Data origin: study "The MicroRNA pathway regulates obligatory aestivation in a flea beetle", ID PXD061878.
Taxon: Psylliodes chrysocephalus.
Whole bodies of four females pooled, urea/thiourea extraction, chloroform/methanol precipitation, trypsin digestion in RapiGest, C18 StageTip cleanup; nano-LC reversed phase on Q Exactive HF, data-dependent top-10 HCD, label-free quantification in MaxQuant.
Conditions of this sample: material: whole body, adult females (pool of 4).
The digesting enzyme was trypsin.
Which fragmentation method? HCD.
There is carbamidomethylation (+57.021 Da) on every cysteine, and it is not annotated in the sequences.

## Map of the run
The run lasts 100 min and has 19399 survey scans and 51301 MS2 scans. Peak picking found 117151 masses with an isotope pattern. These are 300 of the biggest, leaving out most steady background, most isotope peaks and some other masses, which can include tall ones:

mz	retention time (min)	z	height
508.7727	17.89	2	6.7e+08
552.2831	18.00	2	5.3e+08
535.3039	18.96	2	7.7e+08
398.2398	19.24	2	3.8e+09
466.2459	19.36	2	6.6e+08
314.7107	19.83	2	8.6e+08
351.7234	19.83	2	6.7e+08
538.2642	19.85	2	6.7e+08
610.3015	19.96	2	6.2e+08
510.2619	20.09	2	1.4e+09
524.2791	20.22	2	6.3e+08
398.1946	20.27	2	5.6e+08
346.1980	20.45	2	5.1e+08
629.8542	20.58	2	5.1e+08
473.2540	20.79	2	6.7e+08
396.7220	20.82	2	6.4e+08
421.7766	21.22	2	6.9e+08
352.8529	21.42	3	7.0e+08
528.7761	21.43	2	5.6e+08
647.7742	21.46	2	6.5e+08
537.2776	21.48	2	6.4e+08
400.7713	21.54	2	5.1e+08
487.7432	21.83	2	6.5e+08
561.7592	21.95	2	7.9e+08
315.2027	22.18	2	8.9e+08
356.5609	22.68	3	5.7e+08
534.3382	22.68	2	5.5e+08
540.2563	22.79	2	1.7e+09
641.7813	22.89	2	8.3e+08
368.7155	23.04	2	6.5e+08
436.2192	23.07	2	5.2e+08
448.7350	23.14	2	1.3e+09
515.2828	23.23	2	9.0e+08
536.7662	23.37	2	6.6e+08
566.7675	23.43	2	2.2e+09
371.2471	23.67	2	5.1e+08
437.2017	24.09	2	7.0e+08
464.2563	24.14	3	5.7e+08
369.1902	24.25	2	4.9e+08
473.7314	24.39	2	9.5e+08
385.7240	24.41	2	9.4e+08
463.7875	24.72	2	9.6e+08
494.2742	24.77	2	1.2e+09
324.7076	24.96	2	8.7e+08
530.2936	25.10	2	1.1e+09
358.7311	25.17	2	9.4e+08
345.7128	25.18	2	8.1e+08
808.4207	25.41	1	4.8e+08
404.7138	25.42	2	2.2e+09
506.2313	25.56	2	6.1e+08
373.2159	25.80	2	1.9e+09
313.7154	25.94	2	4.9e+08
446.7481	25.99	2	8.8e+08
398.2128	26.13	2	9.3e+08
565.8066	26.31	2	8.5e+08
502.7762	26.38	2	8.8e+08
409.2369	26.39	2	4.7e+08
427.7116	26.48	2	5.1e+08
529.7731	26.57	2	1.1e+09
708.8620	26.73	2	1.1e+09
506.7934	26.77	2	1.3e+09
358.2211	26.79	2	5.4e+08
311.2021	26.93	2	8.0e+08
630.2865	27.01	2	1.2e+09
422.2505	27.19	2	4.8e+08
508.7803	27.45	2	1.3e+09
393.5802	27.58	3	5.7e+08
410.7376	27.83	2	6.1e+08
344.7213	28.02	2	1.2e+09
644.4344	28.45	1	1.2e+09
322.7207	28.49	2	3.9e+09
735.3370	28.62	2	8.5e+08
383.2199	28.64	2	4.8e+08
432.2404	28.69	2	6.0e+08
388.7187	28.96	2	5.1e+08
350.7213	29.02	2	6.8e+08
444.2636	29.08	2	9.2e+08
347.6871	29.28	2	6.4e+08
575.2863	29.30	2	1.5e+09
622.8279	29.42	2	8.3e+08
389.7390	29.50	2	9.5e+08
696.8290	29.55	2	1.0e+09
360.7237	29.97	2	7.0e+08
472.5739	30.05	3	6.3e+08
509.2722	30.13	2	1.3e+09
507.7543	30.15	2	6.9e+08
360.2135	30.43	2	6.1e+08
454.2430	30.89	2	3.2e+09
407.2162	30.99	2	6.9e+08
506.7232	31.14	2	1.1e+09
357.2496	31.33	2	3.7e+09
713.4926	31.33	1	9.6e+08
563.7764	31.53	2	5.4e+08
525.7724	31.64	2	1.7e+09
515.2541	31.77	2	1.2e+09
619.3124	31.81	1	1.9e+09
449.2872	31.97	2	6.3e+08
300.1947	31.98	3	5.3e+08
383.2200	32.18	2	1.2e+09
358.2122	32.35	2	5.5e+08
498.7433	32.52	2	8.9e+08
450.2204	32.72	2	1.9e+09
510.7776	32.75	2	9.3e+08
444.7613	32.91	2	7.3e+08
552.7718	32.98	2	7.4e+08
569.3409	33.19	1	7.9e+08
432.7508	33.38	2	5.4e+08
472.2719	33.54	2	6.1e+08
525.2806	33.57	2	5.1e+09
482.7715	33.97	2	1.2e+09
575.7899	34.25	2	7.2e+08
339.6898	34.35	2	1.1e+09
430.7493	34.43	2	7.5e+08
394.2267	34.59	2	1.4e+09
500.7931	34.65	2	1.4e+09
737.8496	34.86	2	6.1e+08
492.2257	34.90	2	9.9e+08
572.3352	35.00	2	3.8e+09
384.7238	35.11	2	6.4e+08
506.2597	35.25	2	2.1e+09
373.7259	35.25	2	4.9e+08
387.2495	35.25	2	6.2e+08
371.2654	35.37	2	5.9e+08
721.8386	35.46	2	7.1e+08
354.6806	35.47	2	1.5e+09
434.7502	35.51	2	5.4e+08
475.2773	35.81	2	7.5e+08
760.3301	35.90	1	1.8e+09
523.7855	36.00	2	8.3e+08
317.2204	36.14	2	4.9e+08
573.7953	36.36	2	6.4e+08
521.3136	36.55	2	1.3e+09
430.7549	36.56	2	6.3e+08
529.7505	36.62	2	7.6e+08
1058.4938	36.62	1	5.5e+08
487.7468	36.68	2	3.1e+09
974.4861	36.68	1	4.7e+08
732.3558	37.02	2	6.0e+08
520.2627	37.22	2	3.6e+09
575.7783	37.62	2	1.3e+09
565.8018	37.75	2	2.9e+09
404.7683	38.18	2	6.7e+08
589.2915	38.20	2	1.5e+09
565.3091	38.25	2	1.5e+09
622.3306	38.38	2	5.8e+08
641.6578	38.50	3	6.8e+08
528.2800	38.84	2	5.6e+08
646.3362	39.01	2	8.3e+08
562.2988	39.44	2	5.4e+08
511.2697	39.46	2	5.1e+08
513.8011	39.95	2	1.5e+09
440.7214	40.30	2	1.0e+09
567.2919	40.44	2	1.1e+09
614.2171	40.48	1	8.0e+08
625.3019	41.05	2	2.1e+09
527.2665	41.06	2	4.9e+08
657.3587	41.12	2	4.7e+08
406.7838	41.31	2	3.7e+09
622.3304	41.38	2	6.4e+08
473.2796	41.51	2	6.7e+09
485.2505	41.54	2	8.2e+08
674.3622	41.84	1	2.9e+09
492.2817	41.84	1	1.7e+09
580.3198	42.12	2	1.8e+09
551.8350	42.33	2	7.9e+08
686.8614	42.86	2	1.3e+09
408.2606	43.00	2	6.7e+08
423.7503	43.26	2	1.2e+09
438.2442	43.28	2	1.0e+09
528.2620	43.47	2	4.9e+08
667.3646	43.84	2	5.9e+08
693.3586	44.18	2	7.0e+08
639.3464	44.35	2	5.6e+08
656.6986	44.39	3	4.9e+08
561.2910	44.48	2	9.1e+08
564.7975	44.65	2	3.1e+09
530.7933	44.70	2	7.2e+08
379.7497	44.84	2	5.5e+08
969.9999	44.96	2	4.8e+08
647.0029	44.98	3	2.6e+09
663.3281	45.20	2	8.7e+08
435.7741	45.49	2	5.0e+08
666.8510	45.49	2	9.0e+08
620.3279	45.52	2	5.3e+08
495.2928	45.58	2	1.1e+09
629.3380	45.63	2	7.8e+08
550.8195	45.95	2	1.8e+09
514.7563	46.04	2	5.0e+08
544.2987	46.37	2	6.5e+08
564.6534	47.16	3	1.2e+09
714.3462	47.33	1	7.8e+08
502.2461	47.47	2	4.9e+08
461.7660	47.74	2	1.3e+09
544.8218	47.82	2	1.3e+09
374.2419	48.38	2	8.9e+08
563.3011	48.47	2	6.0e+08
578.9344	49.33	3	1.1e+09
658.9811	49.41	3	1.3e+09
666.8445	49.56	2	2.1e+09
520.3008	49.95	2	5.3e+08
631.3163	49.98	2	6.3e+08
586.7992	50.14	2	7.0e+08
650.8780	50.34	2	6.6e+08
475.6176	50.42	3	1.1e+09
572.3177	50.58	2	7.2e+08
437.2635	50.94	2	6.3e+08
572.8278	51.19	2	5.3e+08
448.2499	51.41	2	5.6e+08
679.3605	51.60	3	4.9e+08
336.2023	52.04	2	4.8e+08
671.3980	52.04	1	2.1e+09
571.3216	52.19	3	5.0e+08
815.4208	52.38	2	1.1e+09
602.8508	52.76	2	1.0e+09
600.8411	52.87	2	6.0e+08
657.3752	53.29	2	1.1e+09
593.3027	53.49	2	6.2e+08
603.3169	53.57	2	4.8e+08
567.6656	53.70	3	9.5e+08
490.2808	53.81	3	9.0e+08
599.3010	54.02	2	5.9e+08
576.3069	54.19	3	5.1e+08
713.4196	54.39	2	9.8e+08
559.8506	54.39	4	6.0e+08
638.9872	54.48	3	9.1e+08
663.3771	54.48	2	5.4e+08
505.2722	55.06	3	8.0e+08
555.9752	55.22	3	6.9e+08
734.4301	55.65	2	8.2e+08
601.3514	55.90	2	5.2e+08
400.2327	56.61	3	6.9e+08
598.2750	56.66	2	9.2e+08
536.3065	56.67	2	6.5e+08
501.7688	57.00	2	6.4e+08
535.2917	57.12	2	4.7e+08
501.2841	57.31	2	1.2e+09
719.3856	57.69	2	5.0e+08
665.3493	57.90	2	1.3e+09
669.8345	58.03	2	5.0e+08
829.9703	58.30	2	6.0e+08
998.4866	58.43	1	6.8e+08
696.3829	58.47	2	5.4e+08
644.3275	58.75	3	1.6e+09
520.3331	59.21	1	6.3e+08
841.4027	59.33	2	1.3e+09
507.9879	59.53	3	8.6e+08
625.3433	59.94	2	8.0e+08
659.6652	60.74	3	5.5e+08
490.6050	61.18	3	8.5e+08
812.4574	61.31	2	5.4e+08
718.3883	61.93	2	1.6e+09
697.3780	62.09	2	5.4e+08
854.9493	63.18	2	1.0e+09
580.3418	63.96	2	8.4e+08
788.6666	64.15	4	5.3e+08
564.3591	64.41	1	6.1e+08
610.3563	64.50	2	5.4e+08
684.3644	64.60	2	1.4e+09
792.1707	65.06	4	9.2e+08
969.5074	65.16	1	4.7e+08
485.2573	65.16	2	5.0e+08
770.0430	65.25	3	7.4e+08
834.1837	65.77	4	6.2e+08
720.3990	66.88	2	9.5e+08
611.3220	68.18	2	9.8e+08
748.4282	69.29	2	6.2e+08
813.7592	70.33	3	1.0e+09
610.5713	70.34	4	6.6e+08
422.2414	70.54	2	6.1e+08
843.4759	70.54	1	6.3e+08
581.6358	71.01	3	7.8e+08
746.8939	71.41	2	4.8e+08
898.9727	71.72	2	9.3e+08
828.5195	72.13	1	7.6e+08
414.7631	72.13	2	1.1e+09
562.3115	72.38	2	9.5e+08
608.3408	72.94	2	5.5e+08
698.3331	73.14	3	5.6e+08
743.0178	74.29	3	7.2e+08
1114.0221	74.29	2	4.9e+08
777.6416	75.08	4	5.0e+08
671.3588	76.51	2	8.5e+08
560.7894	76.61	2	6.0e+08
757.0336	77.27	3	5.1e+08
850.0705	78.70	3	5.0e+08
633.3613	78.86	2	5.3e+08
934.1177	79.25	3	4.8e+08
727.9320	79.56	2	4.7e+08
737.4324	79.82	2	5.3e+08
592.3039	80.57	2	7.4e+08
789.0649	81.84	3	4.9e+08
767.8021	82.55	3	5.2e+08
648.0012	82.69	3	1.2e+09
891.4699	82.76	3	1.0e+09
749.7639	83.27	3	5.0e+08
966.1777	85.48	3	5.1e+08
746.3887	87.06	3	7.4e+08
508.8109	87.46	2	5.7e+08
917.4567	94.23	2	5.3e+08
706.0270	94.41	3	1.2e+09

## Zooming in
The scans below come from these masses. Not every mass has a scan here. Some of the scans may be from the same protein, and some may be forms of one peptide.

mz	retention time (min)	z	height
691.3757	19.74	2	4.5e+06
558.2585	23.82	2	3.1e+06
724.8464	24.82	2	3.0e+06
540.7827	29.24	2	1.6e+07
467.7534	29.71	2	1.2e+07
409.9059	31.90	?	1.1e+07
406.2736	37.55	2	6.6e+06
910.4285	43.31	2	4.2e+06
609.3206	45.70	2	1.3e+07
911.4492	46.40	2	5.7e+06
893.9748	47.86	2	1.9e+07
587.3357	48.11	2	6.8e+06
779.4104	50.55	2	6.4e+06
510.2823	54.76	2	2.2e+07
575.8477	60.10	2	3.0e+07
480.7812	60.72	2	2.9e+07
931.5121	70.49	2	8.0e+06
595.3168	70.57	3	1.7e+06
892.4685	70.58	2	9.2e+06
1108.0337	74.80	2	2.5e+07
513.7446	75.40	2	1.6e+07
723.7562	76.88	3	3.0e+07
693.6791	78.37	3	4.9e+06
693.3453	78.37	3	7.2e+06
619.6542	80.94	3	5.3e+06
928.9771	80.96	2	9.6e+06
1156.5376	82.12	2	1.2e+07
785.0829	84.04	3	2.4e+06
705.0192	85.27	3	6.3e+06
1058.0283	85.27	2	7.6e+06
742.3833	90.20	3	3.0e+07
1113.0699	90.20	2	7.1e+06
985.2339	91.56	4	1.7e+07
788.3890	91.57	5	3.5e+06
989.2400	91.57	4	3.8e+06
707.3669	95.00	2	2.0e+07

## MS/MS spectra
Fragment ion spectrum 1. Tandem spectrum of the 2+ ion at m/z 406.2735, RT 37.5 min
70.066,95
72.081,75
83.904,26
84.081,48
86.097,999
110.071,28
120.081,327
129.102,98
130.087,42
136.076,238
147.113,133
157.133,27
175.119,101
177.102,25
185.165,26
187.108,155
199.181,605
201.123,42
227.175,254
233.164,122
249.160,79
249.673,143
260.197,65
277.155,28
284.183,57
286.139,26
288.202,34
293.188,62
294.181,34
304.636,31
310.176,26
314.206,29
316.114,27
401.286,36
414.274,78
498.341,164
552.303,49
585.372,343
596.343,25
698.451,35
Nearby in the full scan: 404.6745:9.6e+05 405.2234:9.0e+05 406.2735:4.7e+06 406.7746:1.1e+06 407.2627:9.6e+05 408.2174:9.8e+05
Explained peaks:
- y1, 175.119
- y2, 288.202
- y3, 401.286
- y4, 498.341
- y4^2, 249.673
- y5, 585.372
- y5^2, 293.188
- y6, 698.451
- b2, 227.175
- b3, 314.206
- y5-H2O^2, 284.183
- a2, 199.181
- LS internal, 201.123
- Imm-P, 70.066
- Imm-L/I, 86.097
ID: LLSPILR
Match confidence: very strong, 99%
Other possibilities: none found

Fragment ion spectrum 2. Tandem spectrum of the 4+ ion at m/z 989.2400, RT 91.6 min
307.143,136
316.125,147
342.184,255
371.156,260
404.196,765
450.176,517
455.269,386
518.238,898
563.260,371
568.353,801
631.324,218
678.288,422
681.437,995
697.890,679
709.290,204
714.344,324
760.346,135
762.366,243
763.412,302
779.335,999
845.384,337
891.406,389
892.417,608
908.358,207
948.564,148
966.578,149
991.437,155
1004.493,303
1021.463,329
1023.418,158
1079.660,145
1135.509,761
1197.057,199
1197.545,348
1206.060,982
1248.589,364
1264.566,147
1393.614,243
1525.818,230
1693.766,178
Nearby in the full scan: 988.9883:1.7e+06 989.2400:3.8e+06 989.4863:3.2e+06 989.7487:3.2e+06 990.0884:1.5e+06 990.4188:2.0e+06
Explained peaks:
- y3, 450.176
- y4, 563.260
- y5, 678.288
- y6, 779.335
- y7, 892.417
- y8, 1021.463
- y9, 1135.509
- y10, 1248.589
- y15, 1693.766
- y22^2, 1206.060
- y25^2, 1393.614
- b3, 342.184
- b4, 455.269
- b5, 568.353
- b6, 681.437
- b9, 966.578
- b10, 1079.660
- y22-H2O^2, 1197.057
- y22-NH3^2, 1197.545
- b9-H2O, 948.564
- SNN internal, 316.125
- PGTD internal, 371.156
ID: IPMILIPSTISNNM[Oxidation]PGTDFSLGTDTALNEITDICDR with an M+2 precursor
Match confidence: weak, 55%
Other possibilities: IPMILIPSTISNNMP[Oxidation]GTDFSLGTDTALNEITDICDR with an M+2 precursor - very weak, 35%
The fragments leave the site open.

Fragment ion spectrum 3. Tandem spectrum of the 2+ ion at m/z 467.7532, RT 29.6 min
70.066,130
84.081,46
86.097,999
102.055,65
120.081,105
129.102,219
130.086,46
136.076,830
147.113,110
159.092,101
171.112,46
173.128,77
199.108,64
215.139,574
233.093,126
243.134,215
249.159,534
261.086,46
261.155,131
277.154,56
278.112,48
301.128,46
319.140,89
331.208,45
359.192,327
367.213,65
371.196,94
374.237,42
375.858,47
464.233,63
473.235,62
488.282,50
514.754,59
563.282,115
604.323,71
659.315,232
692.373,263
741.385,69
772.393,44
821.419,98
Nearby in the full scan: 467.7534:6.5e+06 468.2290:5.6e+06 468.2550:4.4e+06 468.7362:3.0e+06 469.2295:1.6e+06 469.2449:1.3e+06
Explained peaks:
- y1, 147.113
- y2, 261.155
- y3, 374.237
- y4, 488.282
- y6, 692.373
- y7, 821.419
- b2, 243.134
- y1-H2O, 129.102
- y1-NH3, 130.086
- a2, 215.139
- GFN internal, 319.140
- Imm-K-NH3, 84.081
- Imm-L/I, 86.097
- Imm-E, 102.055
- Imm-F, 120.081
ID: LEGFNLNK
Match confidence: very strong, 99%
Other possibilities: none found

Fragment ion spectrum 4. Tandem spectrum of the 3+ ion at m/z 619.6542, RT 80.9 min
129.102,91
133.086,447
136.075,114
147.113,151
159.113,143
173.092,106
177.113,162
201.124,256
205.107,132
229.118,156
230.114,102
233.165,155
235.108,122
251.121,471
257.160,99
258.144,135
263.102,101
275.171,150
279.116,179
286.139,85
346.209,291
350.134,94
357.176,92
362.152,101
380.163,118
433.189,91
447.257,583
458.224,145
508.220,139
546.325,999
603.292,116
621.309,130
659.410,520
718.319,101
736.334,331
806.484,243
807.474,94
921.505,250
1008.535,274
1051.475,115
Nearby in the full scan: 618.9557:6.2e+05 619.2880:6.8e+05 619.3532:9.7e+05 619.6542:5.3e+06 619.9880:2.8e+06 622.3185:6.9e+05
Explained peaks:
- y1, 147.113
- y2, 275.171
- y3, 346.209
- y4, 447.257
- y5, 546.325
- y6, 659.410
- y7, 806.484
- y8, 921.505
- y9, 1008.535
- b2, 279.116
- b3, 380.163
- b5, 508.220
- b6, 621.309
- b7, 736.334
- b10, 1051.475
- y1-H2O, 129.102
- y2-H2O, 257.160
- y2-NH3, 258.144
- b3-H2O, 362.152
- b4-H2O, 433.189
- b6-H2O, 603.292
- b7-H2O, 718.319
- a2, 251.121
- TA internal, 173.092
- LS internal, 201.124
- ID internal, 229.118
- TAG internal, 230.114
- DF-CO internal, 235.108
- DF internal, 263.102
- GID internal, 286.139
- SDF internal, 350.134
- AGID internal, 357.176
ID: MFTAGIDLSDFIVTAQK
Match confidence: very strong, 99%
Other possibilities: none found

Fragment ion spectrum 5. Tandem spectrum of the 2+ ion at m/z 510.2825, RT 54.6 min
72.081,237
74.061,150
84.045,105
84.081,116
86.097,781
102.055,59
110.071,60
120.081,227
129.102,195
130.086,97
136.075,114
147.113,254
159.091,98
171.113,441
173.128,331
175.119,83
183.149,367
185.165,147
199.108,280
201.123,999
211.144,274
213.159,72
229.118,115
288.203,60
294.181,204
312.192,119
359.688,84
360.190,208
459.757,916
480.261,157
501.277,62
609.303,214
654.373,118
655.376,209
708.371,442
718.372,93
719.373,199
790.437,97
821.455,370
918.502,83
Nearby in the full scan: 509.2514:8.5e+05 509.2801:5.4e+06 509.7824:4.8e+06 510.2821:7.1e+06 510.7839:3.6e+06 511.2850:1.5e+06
Explained peaks: -
ID: unassigned

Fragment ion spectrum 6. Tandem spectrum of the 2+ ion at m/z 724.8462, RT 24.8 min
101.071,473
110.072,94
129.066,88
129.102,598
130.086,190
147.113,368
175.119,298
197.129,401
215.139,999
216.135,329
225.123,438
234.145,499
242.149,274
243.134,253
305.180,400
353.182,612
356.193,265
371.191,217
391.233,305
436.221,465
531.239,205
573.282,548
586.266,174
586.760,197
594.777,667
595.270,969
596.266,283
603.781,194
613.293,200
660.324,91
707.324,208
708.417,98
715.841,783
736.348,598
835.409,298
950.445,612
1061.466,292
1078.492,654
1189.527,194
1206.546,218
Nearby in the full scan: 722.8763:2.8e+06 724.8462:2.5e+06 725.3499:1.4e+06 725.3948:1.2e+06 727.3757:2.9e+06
Explained peaks:
- y1, 147.113
- y2, 234.145
- y3, 305.180
- y4, 436.221
- y5, 573.282
- y6, 736.348
- y7, 835.409
- y8, 950.445
- y9, 1078.492
- y10, 1206.546
- y10^2, 603.781
- y11^2, 660.324
- b2, 243.134
- b3, 371.191
- y1-H2O, 129.102
- y1-NH3, 130.086
- y2-H2O, 216.135
- y9-NH3, 1061.466
- y9-NH3^2, 531.239
- y10-NH3, 1189.527
- y10-H2O^2, 594.777
- y10-NH3^2, 595.270
- b2-H2O, 225.123
- b3-H2O, 353.182
- b5-H2O, 596.266
- a2, 215.139
- precursor-H2O^2, 715.841
- LQ internal, 242.149
- Imm-Q, 101.071
- Imm-H, 110.072
ID: ELQQDVYHMASK
Match confidence: very strong, 99%
Other possibilities: none found

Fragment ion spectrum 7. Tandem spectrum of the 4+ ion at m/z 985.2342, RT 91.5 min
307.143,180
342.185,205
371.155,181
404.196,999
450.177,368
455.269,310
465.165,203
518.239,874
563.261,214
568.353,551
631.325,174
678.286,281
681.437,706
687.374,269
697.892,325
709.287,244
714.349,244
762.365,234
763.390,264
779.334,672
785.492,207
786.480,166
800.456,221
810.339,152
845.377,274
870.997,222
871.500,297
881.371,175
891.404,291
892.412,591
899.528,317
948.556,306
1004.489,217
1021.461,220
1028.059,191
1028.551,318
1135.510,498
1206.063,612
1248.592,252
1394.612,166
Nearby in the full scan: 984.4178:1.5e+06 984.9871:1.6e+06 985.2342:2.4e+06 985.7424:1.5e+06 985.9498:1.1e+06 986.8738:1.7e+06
Explained peaks:
- y3, 450.177
- y4, 563.261
- y5, 678.286
- y6, 779.334
- y7, 892.412
- y8, 1021.461
- y9, 1135.510
- y10, 1248.592
- y22^2, 1206.063
- b3, 342.185
- b4, 455.269
- b5, 568.353
- b6, 681.437
- b9-H2O, 948.556
- PGTD internal, 371.155
ID: IPMILIPSTISNNMPGTDFSLGTDTALNEITDICDR with an M+2 precursor
Match confidence: strong, 90%
Other possibilities: none found

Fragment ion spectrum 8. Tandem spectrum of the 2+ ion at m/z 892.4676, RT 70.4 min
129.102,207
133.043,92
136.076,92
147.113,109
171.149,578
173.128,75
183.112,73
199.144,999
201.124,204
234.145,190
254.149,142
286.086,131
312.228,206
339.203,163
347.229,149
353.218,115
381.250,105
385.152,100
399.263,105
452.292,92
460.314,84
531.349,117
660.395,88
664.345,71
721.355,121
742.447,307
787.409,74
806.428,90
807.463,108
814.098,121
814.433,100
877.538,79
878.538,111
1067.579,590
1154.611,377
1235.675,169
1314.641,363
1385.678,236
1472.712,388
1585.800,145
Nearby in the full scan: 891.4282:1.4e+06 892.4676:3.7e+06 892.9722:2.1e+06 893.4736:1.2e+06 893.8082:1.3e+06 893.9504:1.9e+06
Explained peaks:
- y1, 147.113
- y2, 234.145
- y3, 347.229
- y4, 460.314
- y5, 531.349
- y6, 660.395
- y7, 807.463
- y9, 1067.579
- y10, 1154.611
- y11, 1314.641
- y12, 1385.678
- y13, 1472.712
- y14, 1585.800
- b2, 199.144
- b3, 312.228
- b4, 399.263
- y1-H2O, 129.102
- b4-H2O, 381.250
- b5-H2O, 452.292
- a2, 171.149
- LS-CO internal, 173.128
- LS-H2O internal, 183.112
- LS internal, 201.124
- PYFEAL internal, 721.355
- Imm-C(cam), 133.043
- Imm-Y, 136.076
ID: VVLSACSPYFEALLSK
Match confidence: very strong, 99%
Other possibilities: none found

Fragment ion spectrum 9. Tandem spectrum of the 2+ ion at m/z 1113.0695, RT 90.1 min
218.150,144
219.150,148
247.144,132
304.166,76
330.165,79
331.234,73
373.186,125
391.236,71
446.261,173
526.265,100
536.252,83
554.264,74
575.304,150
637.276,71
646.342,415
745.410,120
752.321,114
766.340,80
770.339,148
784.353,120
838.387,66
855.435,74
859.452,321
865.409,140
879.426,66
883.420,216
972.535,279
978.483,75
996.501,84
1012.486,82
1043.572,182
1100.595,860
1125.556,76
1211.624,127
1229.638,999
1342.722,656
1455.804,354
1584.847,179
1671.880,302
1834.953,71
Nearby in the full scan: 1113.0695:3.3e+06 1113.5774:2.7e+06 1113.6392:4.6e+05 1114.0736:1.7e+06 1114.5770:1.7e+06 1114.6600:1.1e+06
Explained peaks:
- y2, 218.150
- y3, 331.234
- y4, 446.261
- y5, 575.304
- y6, 646.342
- y7, 745.410
- y8, 859.452
- y9, 972.535
- y10, 1043.572
- y11, 1100.595
- y12, 1229.638
- y13, 1342.722
- y14, 1455.804
- y15, 1584.847
- y16, 1671.880
- y17, 1834.953
- b2, 247.144
- b3, 304.166
- b5, 554.264
- b7, 770.339
- b8, 883.420
- b9, 996.501
- b10, 1125.556
- y12-H2O, 1211.624
- b4-H2O, 373.186
- b5-H2O, 536.252
- b7-H2O, 752.321
- b8-H2O, 865.409
- a2, 219.150
- a5, 526.265
- SEL internal, 330.165
ID: VFGSYSELIEGALNVAEDIAK
Match confidence: very strong, 99%
Other possibilities: none found

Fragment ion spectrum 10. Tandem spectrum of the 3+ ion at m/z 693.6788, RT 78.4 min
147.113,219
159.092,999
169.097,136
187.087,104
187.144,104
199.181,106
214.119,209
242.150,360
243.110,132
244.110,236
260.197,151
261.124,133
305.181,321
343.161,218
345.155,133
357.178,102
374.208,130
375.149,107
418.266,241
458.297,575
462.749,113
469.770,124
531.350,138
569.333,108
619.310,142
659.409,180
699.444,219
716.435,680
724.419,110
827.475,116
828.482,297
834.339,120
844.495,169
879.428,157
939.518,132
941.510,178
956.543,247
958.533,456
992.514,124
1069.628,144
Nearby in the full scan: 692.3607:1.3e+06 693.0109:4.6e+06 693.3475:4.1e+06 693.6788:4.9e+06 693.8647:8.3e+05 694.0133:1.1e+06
Explained peaks:
- y1, 147.113
- y3, 305.181
- y4, 418.266
- y5, 531.350
- y7, 659.409
- y8, 716.435
- y9, 844.495
- y10, 958.533
- b3, 375.149
- b8, 834.339
- y10-NH3, 941.510
- VN internal, 214.119
- GAL internal, 242.150
- NQ internal, 243.110
- GW internal, 244.110
- TGW internal, 345.155
- Imm-W, 159.092
ID: MGWSDVTGWVNQGGALLGTK with an M+2 precursor
Match confidence: very strong, 99%
Other possibilities: none found

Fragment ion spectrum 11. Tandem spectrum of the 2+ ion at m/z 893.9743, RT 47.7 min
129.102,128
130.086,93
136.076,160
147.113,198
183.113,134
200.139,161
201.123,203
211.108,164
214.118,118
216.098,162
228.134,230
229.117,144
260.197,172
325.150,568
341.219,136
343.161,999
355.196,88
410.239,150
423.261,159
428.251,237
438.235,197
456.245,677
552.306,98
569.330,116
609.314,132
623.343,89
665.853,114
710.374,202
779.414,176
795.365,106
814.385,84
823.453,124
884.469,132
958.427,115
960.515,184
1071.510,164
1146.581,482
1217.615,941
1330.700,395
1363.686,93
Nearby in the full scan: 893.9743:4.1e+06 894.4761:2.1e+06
Explained peaks: -
ID: no reliable match

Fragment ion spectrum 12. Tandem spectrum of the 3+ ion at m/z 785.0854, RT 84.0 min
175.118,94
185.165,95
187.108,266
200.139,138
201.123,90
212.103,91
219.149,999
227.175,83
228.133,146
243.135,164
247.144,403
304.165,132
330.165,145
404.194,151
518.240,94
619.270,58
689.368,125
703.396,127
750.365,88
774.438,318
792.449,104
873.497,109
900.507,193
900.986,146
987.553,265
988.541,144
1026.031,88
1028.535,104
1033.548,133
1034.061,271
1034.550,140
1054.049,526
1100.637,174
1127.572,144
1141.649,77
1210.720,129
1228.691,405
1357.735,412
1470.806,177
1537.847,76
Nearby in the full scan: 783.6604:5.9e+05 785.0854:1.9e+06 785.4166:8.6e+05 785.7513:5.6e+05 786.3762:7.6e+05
Relative to scan 9, this peptide measures about 128.11 Da heavier. Recurring here: that scan's b2 and b3. Moved by the same mass: that scan's y6 to 774.438 (y7 here), y8 to 987.553 (y9 here), y9 to 1100.637 (y10 here), y11 to 1228.691 (y12 here), y12 to 1357.735 (y13 here).
Explained peaks:
- y6, 703.396
- y7, 774.438
- y8, 873.497
- y9, 987.553
- y10, 1100.637
- y12, 1228.691
- y13, 1357.735
- y14, 1470.806
- y15^2, 792.449
- y17^2, 900.507
- y20^2, 1054.049
- y21^2, 1127.572
- b2, 247.144
- b3, 304.165
- a2, 219.149
- AK internal, 200.139
- LI internal, 227.175
- LN internal, 228.133
- EL internal, 243.135
- SEL internal, 330.165
ID: VFGSYSELIEGALNVAEDIAKK
Match confidence: strong, 90%
Other possibilities: none found

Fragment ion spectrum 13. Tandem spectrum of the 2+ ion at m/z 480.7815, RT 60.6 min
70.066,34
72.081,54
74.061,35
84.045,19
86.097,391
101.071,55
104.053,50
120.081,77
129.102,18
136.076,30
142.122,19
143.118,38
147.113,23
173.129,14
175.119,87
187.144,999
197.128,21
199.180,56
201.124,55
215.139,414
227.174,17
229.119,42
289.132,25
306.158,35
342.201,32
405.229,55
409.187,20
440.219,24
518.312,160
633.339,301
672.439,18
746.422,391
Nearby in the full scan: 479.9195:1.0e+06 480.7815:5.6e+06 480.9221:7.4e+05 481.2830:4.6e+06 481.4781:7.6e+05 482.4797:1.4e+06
Explained peaks:
- y1, 175.119
- y2, 306.158
- y3, 405.229
- y4, 518.312
- y5, 633.339
- y6, 746.422
- b2, 215.139
- y2-NH3, 289.132
- b2-H2O, 197.128
- a1, 74.061
- a2, 187.144
- LI-CO internal, 199.180
- ID-CO internal, 201.124
- LI internal, 227.174
- ID internal, 229.119
- LID internal, 342.201
- Imm-V, 72.081
- Imm-L/I, 86.097
- Imm-M, 104.053
ID: TLIDLVMR
Match confidence: very strong, 99%
Other possibilities: none found

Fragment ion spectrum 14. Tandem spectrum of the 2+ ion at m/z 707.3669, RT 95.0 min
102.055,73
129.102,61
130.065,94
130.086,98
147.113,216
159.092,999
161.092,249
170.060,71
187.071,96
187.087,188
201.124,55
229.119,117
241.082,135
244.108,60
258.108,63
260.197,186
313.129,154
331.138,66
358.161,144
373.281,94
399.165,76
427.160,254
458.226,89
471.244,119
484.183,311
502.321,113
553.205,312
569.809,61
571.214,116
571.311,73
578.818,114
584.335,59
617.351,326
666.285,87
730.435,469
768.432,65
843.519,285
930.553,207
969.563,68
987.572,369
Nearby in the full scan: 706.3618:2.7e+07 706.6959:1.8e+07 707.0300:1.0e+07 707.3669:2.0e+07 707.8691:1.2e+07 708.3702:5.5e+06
Explained peaks:
- y1, 147.113
- y2, 260.197
- y3, 373.281
- y4, 502.321
- y5, 617.351
- y6, 730.435
- y7, 843.519
- y8, 930.553
- y9, 987.572
- b2, 241.082
- b3, 427.160
- b4, 484.183
- b5, 571.214
- y1-H2O, 129.102
- y1-NH3, 130.086
- y9-H2O, 969.563
- y10-NH3^2, 578.818
- b5-H2O, 553.205
- b6-H2O, 666.285
- a3, 399.165
- SL internal, 201.124
- LD internal, 229.119
- WG internal, 244.108
- WGS-H2O internal, 313.129
- WGS internal, 331.138
- LDE internal, 358.161
- LLDE internal, 471.244
- Imm-E, 102.055
- Imm-W, 159.092
ID: [Gln->pyro-Glu]-QEWGSLLDELLK
Match confidence: very strong, 99%
Other possibilities: none found

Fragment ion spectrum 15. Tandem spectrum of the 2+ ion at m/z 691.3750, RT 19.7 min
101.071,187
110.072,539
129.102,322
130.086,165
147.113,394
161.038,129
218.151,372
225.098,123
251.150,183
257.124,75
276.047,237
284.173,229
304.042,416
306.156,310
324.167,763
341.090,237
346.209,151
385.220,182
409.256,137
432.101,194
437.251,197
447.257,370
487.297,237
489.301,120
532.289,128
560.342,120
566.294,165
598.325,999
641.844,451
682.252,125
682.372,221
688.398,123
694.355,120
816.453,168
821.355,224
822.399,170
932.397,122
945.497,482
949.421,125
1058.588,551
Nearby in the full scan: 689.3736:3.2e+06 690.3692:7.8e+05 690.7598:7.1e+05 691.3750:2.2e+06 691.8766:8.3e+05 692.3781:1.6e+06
Explained peaks:
- y1, 147.113
- y2, 218.151
- y3, 346.209
- y4, 447.257
- y5, 560.342
- y6, 688.398
- y7, 816.453
- y8, 945.497
- y9, 1058.588
- y10^2, 598.325
- y11^2, 641.844
- b3, 324.167
- b4, 437.251
- b5, 566.294
- b6, 694.355
- b7, 822.399
- y1-H2O, 129.102
- y1-NH3, 130.086
- b3-H2O, 306.156
- a4, 409.256
- precursor-H2O^2, 682.372
- SH internal, 225.098
- HL internal, 251.150
- QQ internal, 257.124
- Imm-Q, 101.071
- Imm-H, 110.072
ID: VSHLEQQLTQAK
Match confidence: very strong, 99%
Other possibilities: none found

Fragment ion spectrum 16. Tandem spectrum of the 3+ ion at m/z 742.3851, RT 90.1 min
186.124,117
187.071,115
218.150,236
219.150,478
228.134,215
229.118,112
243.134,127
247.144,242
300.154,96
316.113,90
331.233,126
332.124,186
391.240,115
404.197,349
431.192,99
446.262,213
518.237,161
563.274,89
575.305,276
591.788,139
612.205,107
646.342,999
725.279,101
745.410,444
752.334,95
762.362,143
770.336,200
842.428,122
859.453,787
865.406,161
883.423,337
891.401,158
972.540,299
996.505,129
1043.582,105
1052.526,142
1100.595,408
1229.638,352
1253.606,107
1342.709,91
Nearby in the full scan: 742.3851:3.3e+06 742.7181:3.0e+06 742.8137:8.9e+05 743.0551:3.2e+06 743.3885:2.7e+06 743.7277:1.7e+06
Same neutral mass as scan 9, at another charge and at about the same time. Shared peaks include scan 9's y5, y6, y7, y8, y9, y10, y11 and y12.
Explained peaks:
- y2, 218.150
- y3, 331.233
- y4, 446.262
- y5, 575.305
- y6, 646.342
- y7, 745.410
- y8, 859.453
- y9, 972.540
- y10, 1043.582
- y11, 1100.595
- y12, 1229.638
- b2, 247.144
- b7, 770.336
- b8, 883.423
- b9, 996.505
- b12, 1253.606
- y8-NH3, 842.428
- b8-H2O, 865.406
- a2, 219.150
- EG internal, 187.071
- LN internal, 228.134
- DI internal, 229.118
- EL internal, 243.134
- IEG internal, 300.154
- AED internal, 316.113
ID: VFGSYSELIEGALNVAEDIAK
Match confidence: very strong, 99%
Other possibilities: none found

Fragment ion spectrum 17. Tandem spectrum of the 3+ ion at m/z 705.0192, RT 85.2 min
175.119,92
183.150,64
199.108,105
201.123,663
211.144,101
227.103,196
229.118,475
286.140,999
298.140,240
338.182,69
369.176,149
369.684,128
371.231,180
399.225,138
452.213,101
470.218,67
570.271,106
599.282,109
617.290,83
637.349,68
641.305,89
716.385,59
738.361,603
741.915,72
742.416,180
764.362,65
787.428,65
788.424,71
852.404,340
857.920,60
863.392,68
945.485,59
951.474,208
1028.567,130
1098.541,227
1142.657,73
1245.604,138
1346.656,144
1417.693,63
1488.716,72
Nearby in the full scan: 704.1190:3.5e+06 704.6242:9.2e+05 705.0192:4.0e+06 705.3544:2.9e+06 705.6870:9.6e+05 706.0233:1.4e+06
Explained peaks:
- y1, 175.119
- y2, 338.182
- y4, 570.271
- y5, 641.305
- y6, 738.361
- y6^2, 369.684
- y7, 852.404
- y8, 951.474
- y9, 1098.541
- y10, 1245.604
- y11, 1346.656
- y12, 1417.693
- y15^2, 857.920
- b2, 229.118
- b3, 286.140
- b4, 399.225
- a2, 201.123
- a4, 371.231
- IP-CO internal, 183.150
- PE-CO internal, 199.108
- IP internal, 211.144
- PE internal, 227.103
- PEA internal, 298.140
- PEAA internal, 369.176
- PEAATF internal, 617.290
ID: DIGIPEAATFFVNPATMYR
Match confidence: very strong, 99%
Other possibilities: none found

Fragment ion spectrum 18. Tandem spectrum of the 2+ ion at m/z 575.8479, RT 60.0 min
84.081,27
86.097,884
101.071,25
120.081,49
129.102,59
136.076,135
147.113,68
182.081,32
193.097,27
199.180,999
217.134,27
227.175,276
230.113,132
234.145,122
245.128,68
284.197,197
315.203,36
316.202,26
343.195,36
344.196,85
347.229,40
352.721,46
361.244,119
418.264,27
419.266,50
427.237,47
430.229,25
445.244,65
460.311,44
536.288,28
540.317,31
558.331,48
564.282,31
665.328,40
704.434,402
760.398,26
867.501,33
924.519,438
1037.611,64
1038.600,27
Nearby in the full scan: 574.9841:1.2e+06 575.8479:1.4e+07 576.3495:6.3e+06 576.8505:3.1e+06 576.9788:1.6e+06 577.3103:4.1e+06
Explained peaks:
- y1, 147.113
- y3, 361.244
- y4, 460.311
- y6, 704.434
- y6^2, 352.721
- y7, 867.501
- y8, 924.519
- y9, 1037.611
- b2, 227.175
- b3, 284.197
- y1-H2O, 129.102
- a2, 199.180
- PF-CO internal, 217.134
- PF internal, 245.128
- PFV internal, 344.196
- PFVT internal, 445.244
- PFVTL internal, 558.331
- Imm-K-NH3, 84.081
- Imm-L/I, 86.097
- Imm-F, 120.081
- Imm-Y, 136.076
ID: IIGYPFVTLK
Match confidence: very strong, 99%
Other possibilities: none found

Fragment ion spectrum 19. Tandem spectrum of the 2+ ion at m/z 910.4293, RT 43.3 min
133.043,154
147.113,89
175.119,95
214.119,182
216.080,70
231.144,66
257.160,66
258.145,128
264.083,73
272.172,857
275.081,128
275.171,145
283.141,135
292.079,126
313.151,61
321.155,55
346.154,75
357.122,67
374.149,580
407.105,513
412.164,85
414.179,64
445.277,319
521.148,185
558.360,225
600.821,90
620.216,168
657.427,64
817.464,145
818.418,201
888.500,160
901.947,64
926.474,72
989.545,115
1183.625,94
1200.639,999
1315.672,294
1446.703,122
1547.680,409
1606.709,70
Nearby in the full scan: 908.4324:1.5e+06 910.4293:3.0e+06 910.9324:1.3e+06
Explained peaks:
- y1, 147.113
- y2, 275.171
- y4, 445.277
- y5, 558.360
- y6, 657.427
- y7, 817.464
- y8, 888.500
- y9, 989.545
- y11, 1200.639
- y11^2, 600.821
- y12, 1315.672
- y13, 1446.703
- b2, 214.119
- b3, 374.149
- b5, 620.216
- y2-H2O, 257.160
- y2-NH3, 258.145
- y11-NH3, 1183.625
- b3-NH3, 357.122
- a3, 346.154
- CM-CO internal, 264.083
- NC internal, 275.081
- CM internal, 292.079
- PNT internal, 313.151
- CMD internal, 407.105
- NCMD internal, 521.148
- Imm-C(cam), 133.043
ID: VNCMDPNTACVLGIQK
Match confidence: very strong, 99%
Other possibilities: none found

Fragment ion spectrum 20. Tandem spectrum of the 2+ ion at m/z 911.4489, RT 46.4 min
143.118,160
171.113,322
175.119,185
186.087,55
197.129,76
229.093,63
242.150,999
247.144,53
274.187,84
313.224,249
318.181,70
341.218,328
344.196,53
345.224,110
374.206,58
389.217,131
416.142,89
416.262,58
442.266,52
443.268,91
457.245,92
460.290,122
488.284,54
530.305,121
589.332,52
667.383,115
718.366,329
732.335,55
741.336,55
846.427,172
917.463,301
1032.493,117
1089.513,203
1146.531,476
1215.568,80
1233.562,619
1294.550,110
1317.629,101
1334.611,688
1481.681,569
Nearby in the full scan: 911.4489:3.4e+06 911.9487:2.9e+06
Explained peaks:
- y1, 175.119
- y2, 274.187
- y3, 345.224
- y4, 416.262
- y5, 530.305
- y7, 718.366
- y8, 846.427
- y9, 917.463
- y10, 1032.493
- y11, 1089.513
- y12, 1146.531
- y13, 1233.562
- y14, 1334.611
- y15, 1481.681
- y15^2, 741.336
- b2, 171.113
- b3, 242.150
- b4, 341.218
- b5, 488.284
- b6, 589.332
- y15-H2O^2, 732.335
- a2, 143.118
- a4, 313.224
- a5, 460.290
- QG internal, 186.087
- VF internal, 247.144
- AVF internal, 318.181
ID: GLAVFTSGGDAQGMNAAVR
Match confidence: very strong, 99%
Other possibilities: none found

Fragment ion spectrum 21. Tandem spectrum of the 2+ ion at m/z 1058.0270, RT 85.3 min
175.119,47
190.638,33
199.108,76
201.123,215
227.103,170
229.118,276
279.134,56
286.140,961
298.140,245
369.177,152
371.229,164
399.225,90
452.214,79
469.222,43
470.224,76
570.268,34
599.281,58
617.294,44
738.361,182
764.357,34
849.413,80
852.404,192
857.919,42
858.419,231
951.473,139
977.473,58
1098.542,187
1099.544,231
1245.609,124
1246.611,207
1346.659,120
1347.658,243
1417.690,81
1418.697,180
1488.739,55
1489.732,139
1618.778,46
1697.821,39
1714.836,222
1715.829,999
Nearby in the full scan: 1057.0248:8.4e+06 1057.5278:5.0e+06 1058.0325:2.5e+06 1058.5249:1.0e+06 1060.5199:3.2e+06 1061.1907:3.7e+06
Explained peaks:
- y1, 175.119
- y3, 469.222
- y4, 570.268
- y6, 738.361
- y7, 852.404
- y8, 951.473
- y9, 1098.542
- y10, 1245.609
- y11, 1346.659
- y12, 1417.690
- y13, 1488.739
- y15, 1714.836
- y15^2, 857.919
- b2, 229.118
- b3, 286.140
- b4, 399.225
- y15-NH3^2, 849.413
- a2, 201.123
- a4, 371.229
- PE-CO internal, 199.108
- PE internal, 227.103
- PEA internal, 298.140
- PEAA internal, 369.177
- PEAAT internal, 470.224
- PEAATF internal, 617.294
- y15^2 isotope, 858.419
- y9 isotope, 1099.544
- y10 isotope, 1246.611
- y11 isotope, 1347.658
- y12 isotope, 1418.697
- y13 isotope, 1489.732
- y15 isotope, 1715.829
ID: DIGIPEAATFFVNPATMYR with an M+2 precursor
Match confidence: very strong, 99%
Other possibilities: none found

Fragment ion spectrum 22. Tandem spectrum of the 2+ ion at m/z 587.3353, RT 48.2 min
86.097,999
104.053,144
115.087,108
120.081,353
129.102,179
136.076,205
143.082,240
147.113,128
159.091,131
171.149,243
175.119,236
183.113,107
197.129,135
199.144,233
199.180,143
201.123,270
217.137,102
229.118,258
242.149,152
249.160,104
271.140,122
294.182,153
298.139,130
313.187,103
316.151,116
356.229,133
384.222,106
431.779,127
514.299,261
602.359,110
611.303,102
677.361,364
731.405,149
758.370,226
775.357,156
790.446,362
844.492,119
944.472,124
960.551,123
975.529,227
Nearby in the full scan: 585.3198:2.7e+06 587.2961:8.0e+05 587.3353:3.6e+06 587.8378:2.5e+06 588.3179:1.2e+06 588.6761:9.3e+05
Explained peaks:
- y1, 175.119
- y4, 514.299
- y5, 677.361
- y6, 790.446
- y8, 960.551
- b2, 143.082
- b4, 271.140
- b5, 384.222
- a2, 115.087
- a5, 356.229
- AGL internal, 242.149
- AAGL internal, 313.187
- Imm-L/I, 86.097
- Imm-Y, 136.076
ID: AAAGLLYPLER
Match confidence: very strong, 99%
Other possibilities: none found

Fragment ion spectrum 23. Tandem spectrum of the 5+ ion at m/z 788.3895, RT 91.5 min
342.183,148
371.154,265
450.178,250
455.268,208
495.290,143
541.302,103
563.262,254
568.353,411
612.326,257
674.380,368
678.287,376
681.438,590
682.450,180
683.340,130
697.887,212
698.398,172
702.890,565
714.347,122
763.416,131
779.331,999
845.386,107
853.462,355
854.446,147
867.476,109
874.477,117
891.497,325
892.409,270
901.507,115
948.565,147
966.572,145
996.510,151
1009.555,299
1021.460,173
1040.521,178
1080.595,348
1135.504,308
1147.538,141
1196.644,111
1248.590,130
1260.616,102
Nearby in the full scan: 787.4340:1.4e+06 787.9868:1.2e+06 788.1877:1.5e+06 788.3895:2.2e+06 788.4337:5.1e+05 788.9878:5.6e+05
Explained peaks:
- y3, 450.178
- y4, 563.262
- y5, 678.287
- y6, 779.331
- y7, 892.409
- y8, 1021.460
- y9, 1135.504
- y10, 1248.590
- b3, 342.183
- b4, 455.268
- b5, 568.353
- b6, 681.438
- b9, 966.572
- b9-H2O, 948.565
- PGTD internal, 371.154
ID: IPMILIPSTISNNMPGTDFSLGTDTALNEITDICDR with an M+2 precursor
Match confidence: strong, 90%
Other possibilities: none found

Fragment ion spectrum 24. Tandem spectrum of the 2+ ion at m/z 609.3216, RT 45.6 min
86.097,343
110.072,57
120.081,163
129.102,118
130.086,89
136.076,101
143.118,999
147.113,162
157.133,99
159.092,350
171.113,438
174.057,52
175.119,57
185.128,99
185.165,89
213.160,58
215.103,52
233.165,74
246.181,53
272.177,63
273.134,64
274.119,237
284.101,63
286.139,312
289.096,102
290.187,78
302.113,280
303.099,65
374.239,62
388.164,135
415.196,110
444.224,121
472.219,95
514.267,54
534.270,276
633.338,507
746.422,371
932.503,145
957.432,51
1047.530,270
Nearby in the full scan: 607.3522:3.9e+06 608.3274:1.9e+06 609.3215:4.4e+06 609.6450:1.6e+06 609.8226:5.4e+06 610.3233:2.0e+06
Explained peaks:
- y1, 147.113
- y2, 246.181
- y3, 374.239
- y4, 534.270
- y5, 633.338
- y6, 746.422
- y7, 932.503
- y8, 1047.530
- b2, 171.113
- b3, 286.139
- b4, 472.219
- y1-H2O, 129.102
- y1-NH3, 130.086
- a2, 143.118
- a4, 444.224
- IV-CO internal, 185.165
- IV internal, 213.160
- VD internal, 215.103
- DW-CO internal, 274.119
- CQ internal, 289.096
- DW internal, 302.113
- VCQ internal, 388.164
- DWI internal, 415.196
- VDWI internal, 514.267
- Imm-L/I, 86.097
- Imm-W, 159.092
ID: AVDWIVCQVK
Match confidence: very strong, 99%
Other possibilities: none found

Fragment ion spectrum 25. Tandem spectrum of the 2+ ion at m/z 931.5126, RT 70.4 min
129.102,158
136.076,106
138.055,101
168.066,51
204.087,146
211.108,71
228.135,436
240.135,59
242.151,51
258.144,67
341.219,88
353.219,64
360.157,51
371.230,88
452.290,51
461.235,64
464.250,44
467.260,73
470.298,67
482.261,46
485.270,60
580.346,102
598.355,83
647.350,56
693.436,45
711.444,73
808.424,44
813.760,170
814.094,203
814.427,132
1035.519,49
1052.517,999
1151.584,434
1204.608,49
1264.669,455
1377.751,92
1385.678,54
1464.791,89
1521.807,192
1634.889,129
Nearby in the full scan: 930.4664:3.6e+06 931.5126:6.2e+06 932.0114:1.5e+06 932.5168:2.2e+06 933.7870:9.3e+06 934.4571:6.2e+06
Explained peaks:
- y9, 1052.517
- y10, 1151.584
- y11, 1264.669
- y12, 1377.751
- y13, 1464.791
- y14, 1521.807
- y15, 1634.889
- b2, 228.135
- b3, 341.219
- b5, 485.270
- b6, 598.355
- b7, 711.444
- b2-NH3, 211.108
- b5-H2O, 467.260
- b6-H2O, 580.346
- b7-H2O, 693.436
- IGS-H2O internal, 240.135
- QI internal, 242.151
- IGS internal, 258.144
- IGSI internal, 371.230
- Imm-Y, 136.076
ID: VQIGSIIVPTTYAGTWR
Match confidence: strong, 90%
Other possibilities: none found

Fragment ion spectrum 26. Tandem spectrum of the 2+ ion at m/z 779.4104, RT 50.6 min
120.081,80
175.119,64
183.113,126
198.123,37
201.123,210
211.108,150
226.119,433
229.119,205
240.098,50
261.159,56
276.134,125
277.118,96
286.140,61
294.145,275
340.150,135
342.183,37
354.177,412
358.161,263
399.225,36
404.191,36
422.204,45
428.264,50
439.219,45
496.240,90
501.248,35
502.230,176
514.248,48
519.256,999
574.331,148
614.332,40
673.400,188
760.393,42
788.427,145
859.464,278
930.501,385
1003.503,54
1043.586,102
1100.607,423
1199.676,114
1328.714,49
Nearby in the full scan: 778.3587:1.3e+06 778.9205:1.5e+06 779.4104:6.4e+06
Explained peaks:
- y1, 175.119
- y5, 574.331
- y6, 673.400
- y7, 788.427
- y8, 859.464
- y9, 930.501
- y10, 1043.586
- y11, 1100.607
- y12, 1199.676
- y13, 1328.714
- b2, 229.119
- b3, 358.161
- b5, 514.248
- b2-H2O, 211.108
- b3-H2O, 340.150
- b4-H2O, 439.219
- b5-H2O, 496.240
- a2, 201.123
- EVG internal, 286.140
- EVGL internal, 399.225
ID: EVEVGLAADVGTLQR with an M+1 precursor
Match confidence: strong, 90%
Other possibilities: none found

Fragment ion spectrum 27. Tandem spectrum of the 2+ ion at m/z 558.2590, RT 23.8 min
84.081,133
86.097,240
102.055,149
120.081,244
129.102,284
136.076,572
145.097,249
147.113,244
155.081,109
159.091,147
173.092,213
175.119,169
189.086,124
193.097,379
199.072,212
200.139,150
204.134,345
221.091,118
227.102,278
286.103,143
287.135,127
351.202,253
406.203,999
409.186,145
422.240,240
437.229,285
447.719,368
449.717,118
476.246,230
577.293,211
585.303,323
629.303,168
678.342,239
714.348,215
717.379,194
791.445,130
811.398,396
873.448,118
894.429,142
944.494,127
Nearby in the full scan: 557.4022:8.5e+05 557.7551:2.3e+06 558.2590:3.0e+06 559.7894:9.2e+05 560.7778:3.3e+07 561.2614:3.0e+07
Explained peaks:
- y1, 147.113
- y2, 204.134
- y3, 351.202
- y4, 422.240
- y5, 585.303
- y6, 714.348
- y7, 811.398
- y7^2, 406.203
- y8^2, 449.717
- y1-H2O, 129.102
- b2-H2O, 199.072
- b3-H2O, 286.103
- a1, 102.055
- a2, 189.086
- PE internal, 227.102
- Imm-K-NH3, 84.081
- Imm-F, 120.081
- Imm-Y, 136.076
ID: ESSPEYAFGK with an M+1 precursor
Match confidence: very strong, 99%
Other possibilities: none found

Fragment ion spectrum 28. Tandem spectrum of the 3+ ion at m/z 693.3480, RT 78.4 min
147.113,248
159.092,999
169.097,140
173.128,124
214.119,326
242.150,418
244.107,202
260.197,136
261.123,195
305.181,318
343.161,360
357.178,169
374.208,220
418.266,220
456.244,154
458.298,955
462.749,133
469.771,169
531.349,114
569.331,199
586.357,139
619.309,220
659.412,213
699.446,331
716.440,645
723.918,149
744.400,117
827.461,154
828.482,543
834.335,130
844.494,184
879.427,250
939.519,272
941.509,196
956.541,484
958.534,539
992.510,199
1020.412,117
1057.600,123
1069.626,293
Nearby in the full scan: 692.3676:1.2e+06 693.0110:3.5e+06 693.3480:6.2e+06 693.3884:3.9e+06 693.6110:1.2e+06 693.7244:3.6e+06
Explained peaks:
- y1, 147.113
- y3, 305.181
- y4, 418.266
- y5, 531.349
- y7, 659.412
- y8, 716.440
- y9, 844.494
- y10, 958.534
- y11, 1057.600
- b8, 834.335
- b9, 1020.412
- y9-NH3, 827.461
- y10-NH3, 941.509
- GAL internal, 242.150
- Imm-W, 159.092
ID: MGWSDVTGWVNQGGALLGTK with an M+1 precursor
Match confidence: very strong, 99%
Other possibilities: none found

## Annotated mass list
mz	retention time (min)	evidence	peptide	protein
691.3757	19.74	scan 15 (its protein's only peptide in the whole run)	VSHLEQQLTQAK	Tropomyosin (A0A9P0D7Y7) (rests on one peptide)
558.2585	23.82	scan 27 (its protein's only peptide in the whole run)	ESSPEYAFGK with an M+1 precursor	CREG-like beta-barrel domain-containing protein (A0A9P0D865) (rests on one peptide)
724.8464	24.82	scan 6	ELQQDVYHMASK	ATP-dependent 6-phosphofructokinase (A0A9P0CLU4)
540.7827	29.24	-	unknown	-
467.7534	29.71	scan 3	LEGFNLNK	Enoyl-[acyl-carrier-protein] reductase, mitochondrial (A0A9P0D8H7)
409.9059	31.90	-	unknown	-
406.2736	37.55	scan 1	LLSPILR	Nuclear pore membrane glycoprotein 210 (A0A9P0G5D1)
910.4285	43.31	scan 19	VNCMDPNTACVLGIQK	ATP-dependent 6-phosphofructokinase (A0A9P0CLU4)
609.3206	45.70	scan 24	AVDWIVCQVK	ATP-dependent 6-phosphofructokinase (A0A9P0CLU4)
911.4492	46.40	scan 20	GLAVFTSGGDAQGMNAAVR	ATP-dependent 6-phosphofructokinase (A0A9P0CLU4)
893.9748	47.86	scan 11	unknown	-
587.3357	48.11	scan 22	AAAGLLYPLER	FACT complex subunit SSRP1 (A0A9P0CPI6)
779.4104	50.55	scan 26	EVEVGLAADVGTLQR with an M+1 precursor	Delta(3,5)-Delta(2,4)-dienoyl-CoA isomerase, mitochondrial (A0A9P0GBH5)
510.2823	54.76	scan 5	unknown	-
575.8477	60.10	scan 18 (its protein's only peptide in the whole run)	IIGYPFVTLK	CREG-like beta-barrel domain-containing protein (A0A9P0D865) (rests on one peptide)
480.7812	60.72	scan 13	TLIDLVMR	Enoyl-[acyl-carrier-protein] reductase, mitochondrial (A0A9P0D8H7)
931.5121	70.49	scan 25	VQIGSIIVPTTYAGTWR	Enoyl-[acyl-carrier-protein] reductase, mitochondrial (A0A9P0D8H7)
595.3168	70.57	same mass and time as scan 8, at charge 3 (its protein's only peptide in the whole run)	VVLSACSPYFEALLSK	BTB domain-containing protein (A0A9P0CPE1) (rests on one peptide)
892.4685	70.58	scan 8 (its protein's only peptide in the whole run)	VVLSACSPYFEALLSK	BTB domain-containing protein (A0A9P0CPE1) (rests on one peptide)
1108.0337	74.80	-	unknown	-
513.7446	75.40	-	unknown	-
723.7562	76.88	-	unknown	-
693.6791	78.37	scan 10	MGWSDVTGWVNQGGALLGTK with an M+2 precursor	ATP-dependent 6-phosphofructokinase (A0A9P0CLU4)
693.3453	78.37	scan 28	MGWSDVTGWVNQGGALLGTK with an M+1 precursor	ATP-dependent 6-phosphofructokinase (A0A9P0CLU4)
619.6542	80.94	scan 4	MFTAGIDLSDFIVTAQK	Delta(3,5)-Delta(2,4)-dienoyl-CoA isomerase, mitochondrial (A0A9P0GBH5)
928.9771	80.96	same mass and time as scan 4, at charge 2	MFTAGIDLSDFIVTAQK	Delta(3,5)-Delta(2,4)-dienoyl-CoA isomerase, mitochondrial (A0A9P0GBH5)
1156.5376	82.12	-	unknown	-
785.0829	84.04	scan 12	VFGSYSELIEGALNVAEDIAKK	Delta(3,5)-Delta(2,4)-dienoyl-CoA isomerase, mitochondrial (A0A9P0GBH5)
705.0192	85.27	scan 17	DIGIPEAATFFVNPATMYR	Enoyl-[acyl-carrier-protein] reductase, mitochondrial (A0A9P0D8H7)
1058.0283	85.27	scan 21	DIGIPEAATFFVNPATMYR with an M+2 precursor	Enoyl-[acyl-carrier-protein] reductase, mitochondrial (A0A9P0D8H7)
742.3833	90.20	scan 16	VFGSYSELIEGALNVAEDIAK	Delta(3,5)-Delta(2,4)-dienoyl-CoA isomerase, mitochondrial (A0A9P0GBH5)
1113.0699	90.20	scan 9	VFGSYSELIEGALNVAEDIAK	Delta(3,5)-Delta(2,4)-dienoyl-CoA isomerase, mitochondrial (A0A9P0GBH5)
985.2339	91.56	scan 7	IPMILIPSTISNNMPGTDFSLGTDTALNEITDICDR with an M+2 precursor	ATP-dependent 6-phosphofructokinase (A0A9P0CLU4)
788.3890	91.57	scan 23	IPMILIPSTISNNMPGTDFSLGTDTALNEITDICDR with an M+2 precursor	ATP-dependent 6-phosphofructokinase (A0A9P0CLU4)
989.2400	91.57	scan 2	IPMILIPSTISNNM[Oxidation]PGTDFSLGTDTALNEITDICDR with an M+2 precursor (site uncertain)	ATP-dependent 6-phosphofructokinase (A0A9P0CLU4)
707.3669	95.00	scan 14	[Gln->pyro-Glu]-QEWGSLLDELLK	ATP-dependent 6-phosphofructokinase (A0A9P0CLU4)

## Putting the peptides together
- Scans 2, 6, 7, 10, 14, 19, 20, 23, 24 and 28: 7 peptides of ATP-dependent 6-phosphofructokinase (PSYICH_LOCUS2601, A0A9P0CLU4). These scans cover residues 23-41, 136-147, 465-484, 534-569, 618-629, 697-706 and 715-730 of its 825 residues.
- Scans 3, 13, 17, 21 and 25: 4 peptides of Enoyl-[acyl-carrier-protein] reductase, mitochondrial (PSYICH_LOCUS12190, A0A9P0D8H7). These scans cover residues 78-94, 110-128, 261-268 and 285-292 of its 337 residues.
- Scans 4, 9, 12, 16 and 26: 4 peptides of Delta(3,5)-Delta(2,4)-dienoyl-CoA isomerase, mitochondrial (PSYICH_LOCUS7650, A0A9P0GBH5). These scans cover residues 45-61, 130-144 and 179-200 of its 259 residues.
- Scans 18 and 27: 2 peptides of CREG-like beta-barrel domain-containing protein (PSYICH_LOCUS13491, A0A9P0D865). These scans cover residues 27-36 and 108-117 of its 189 residues.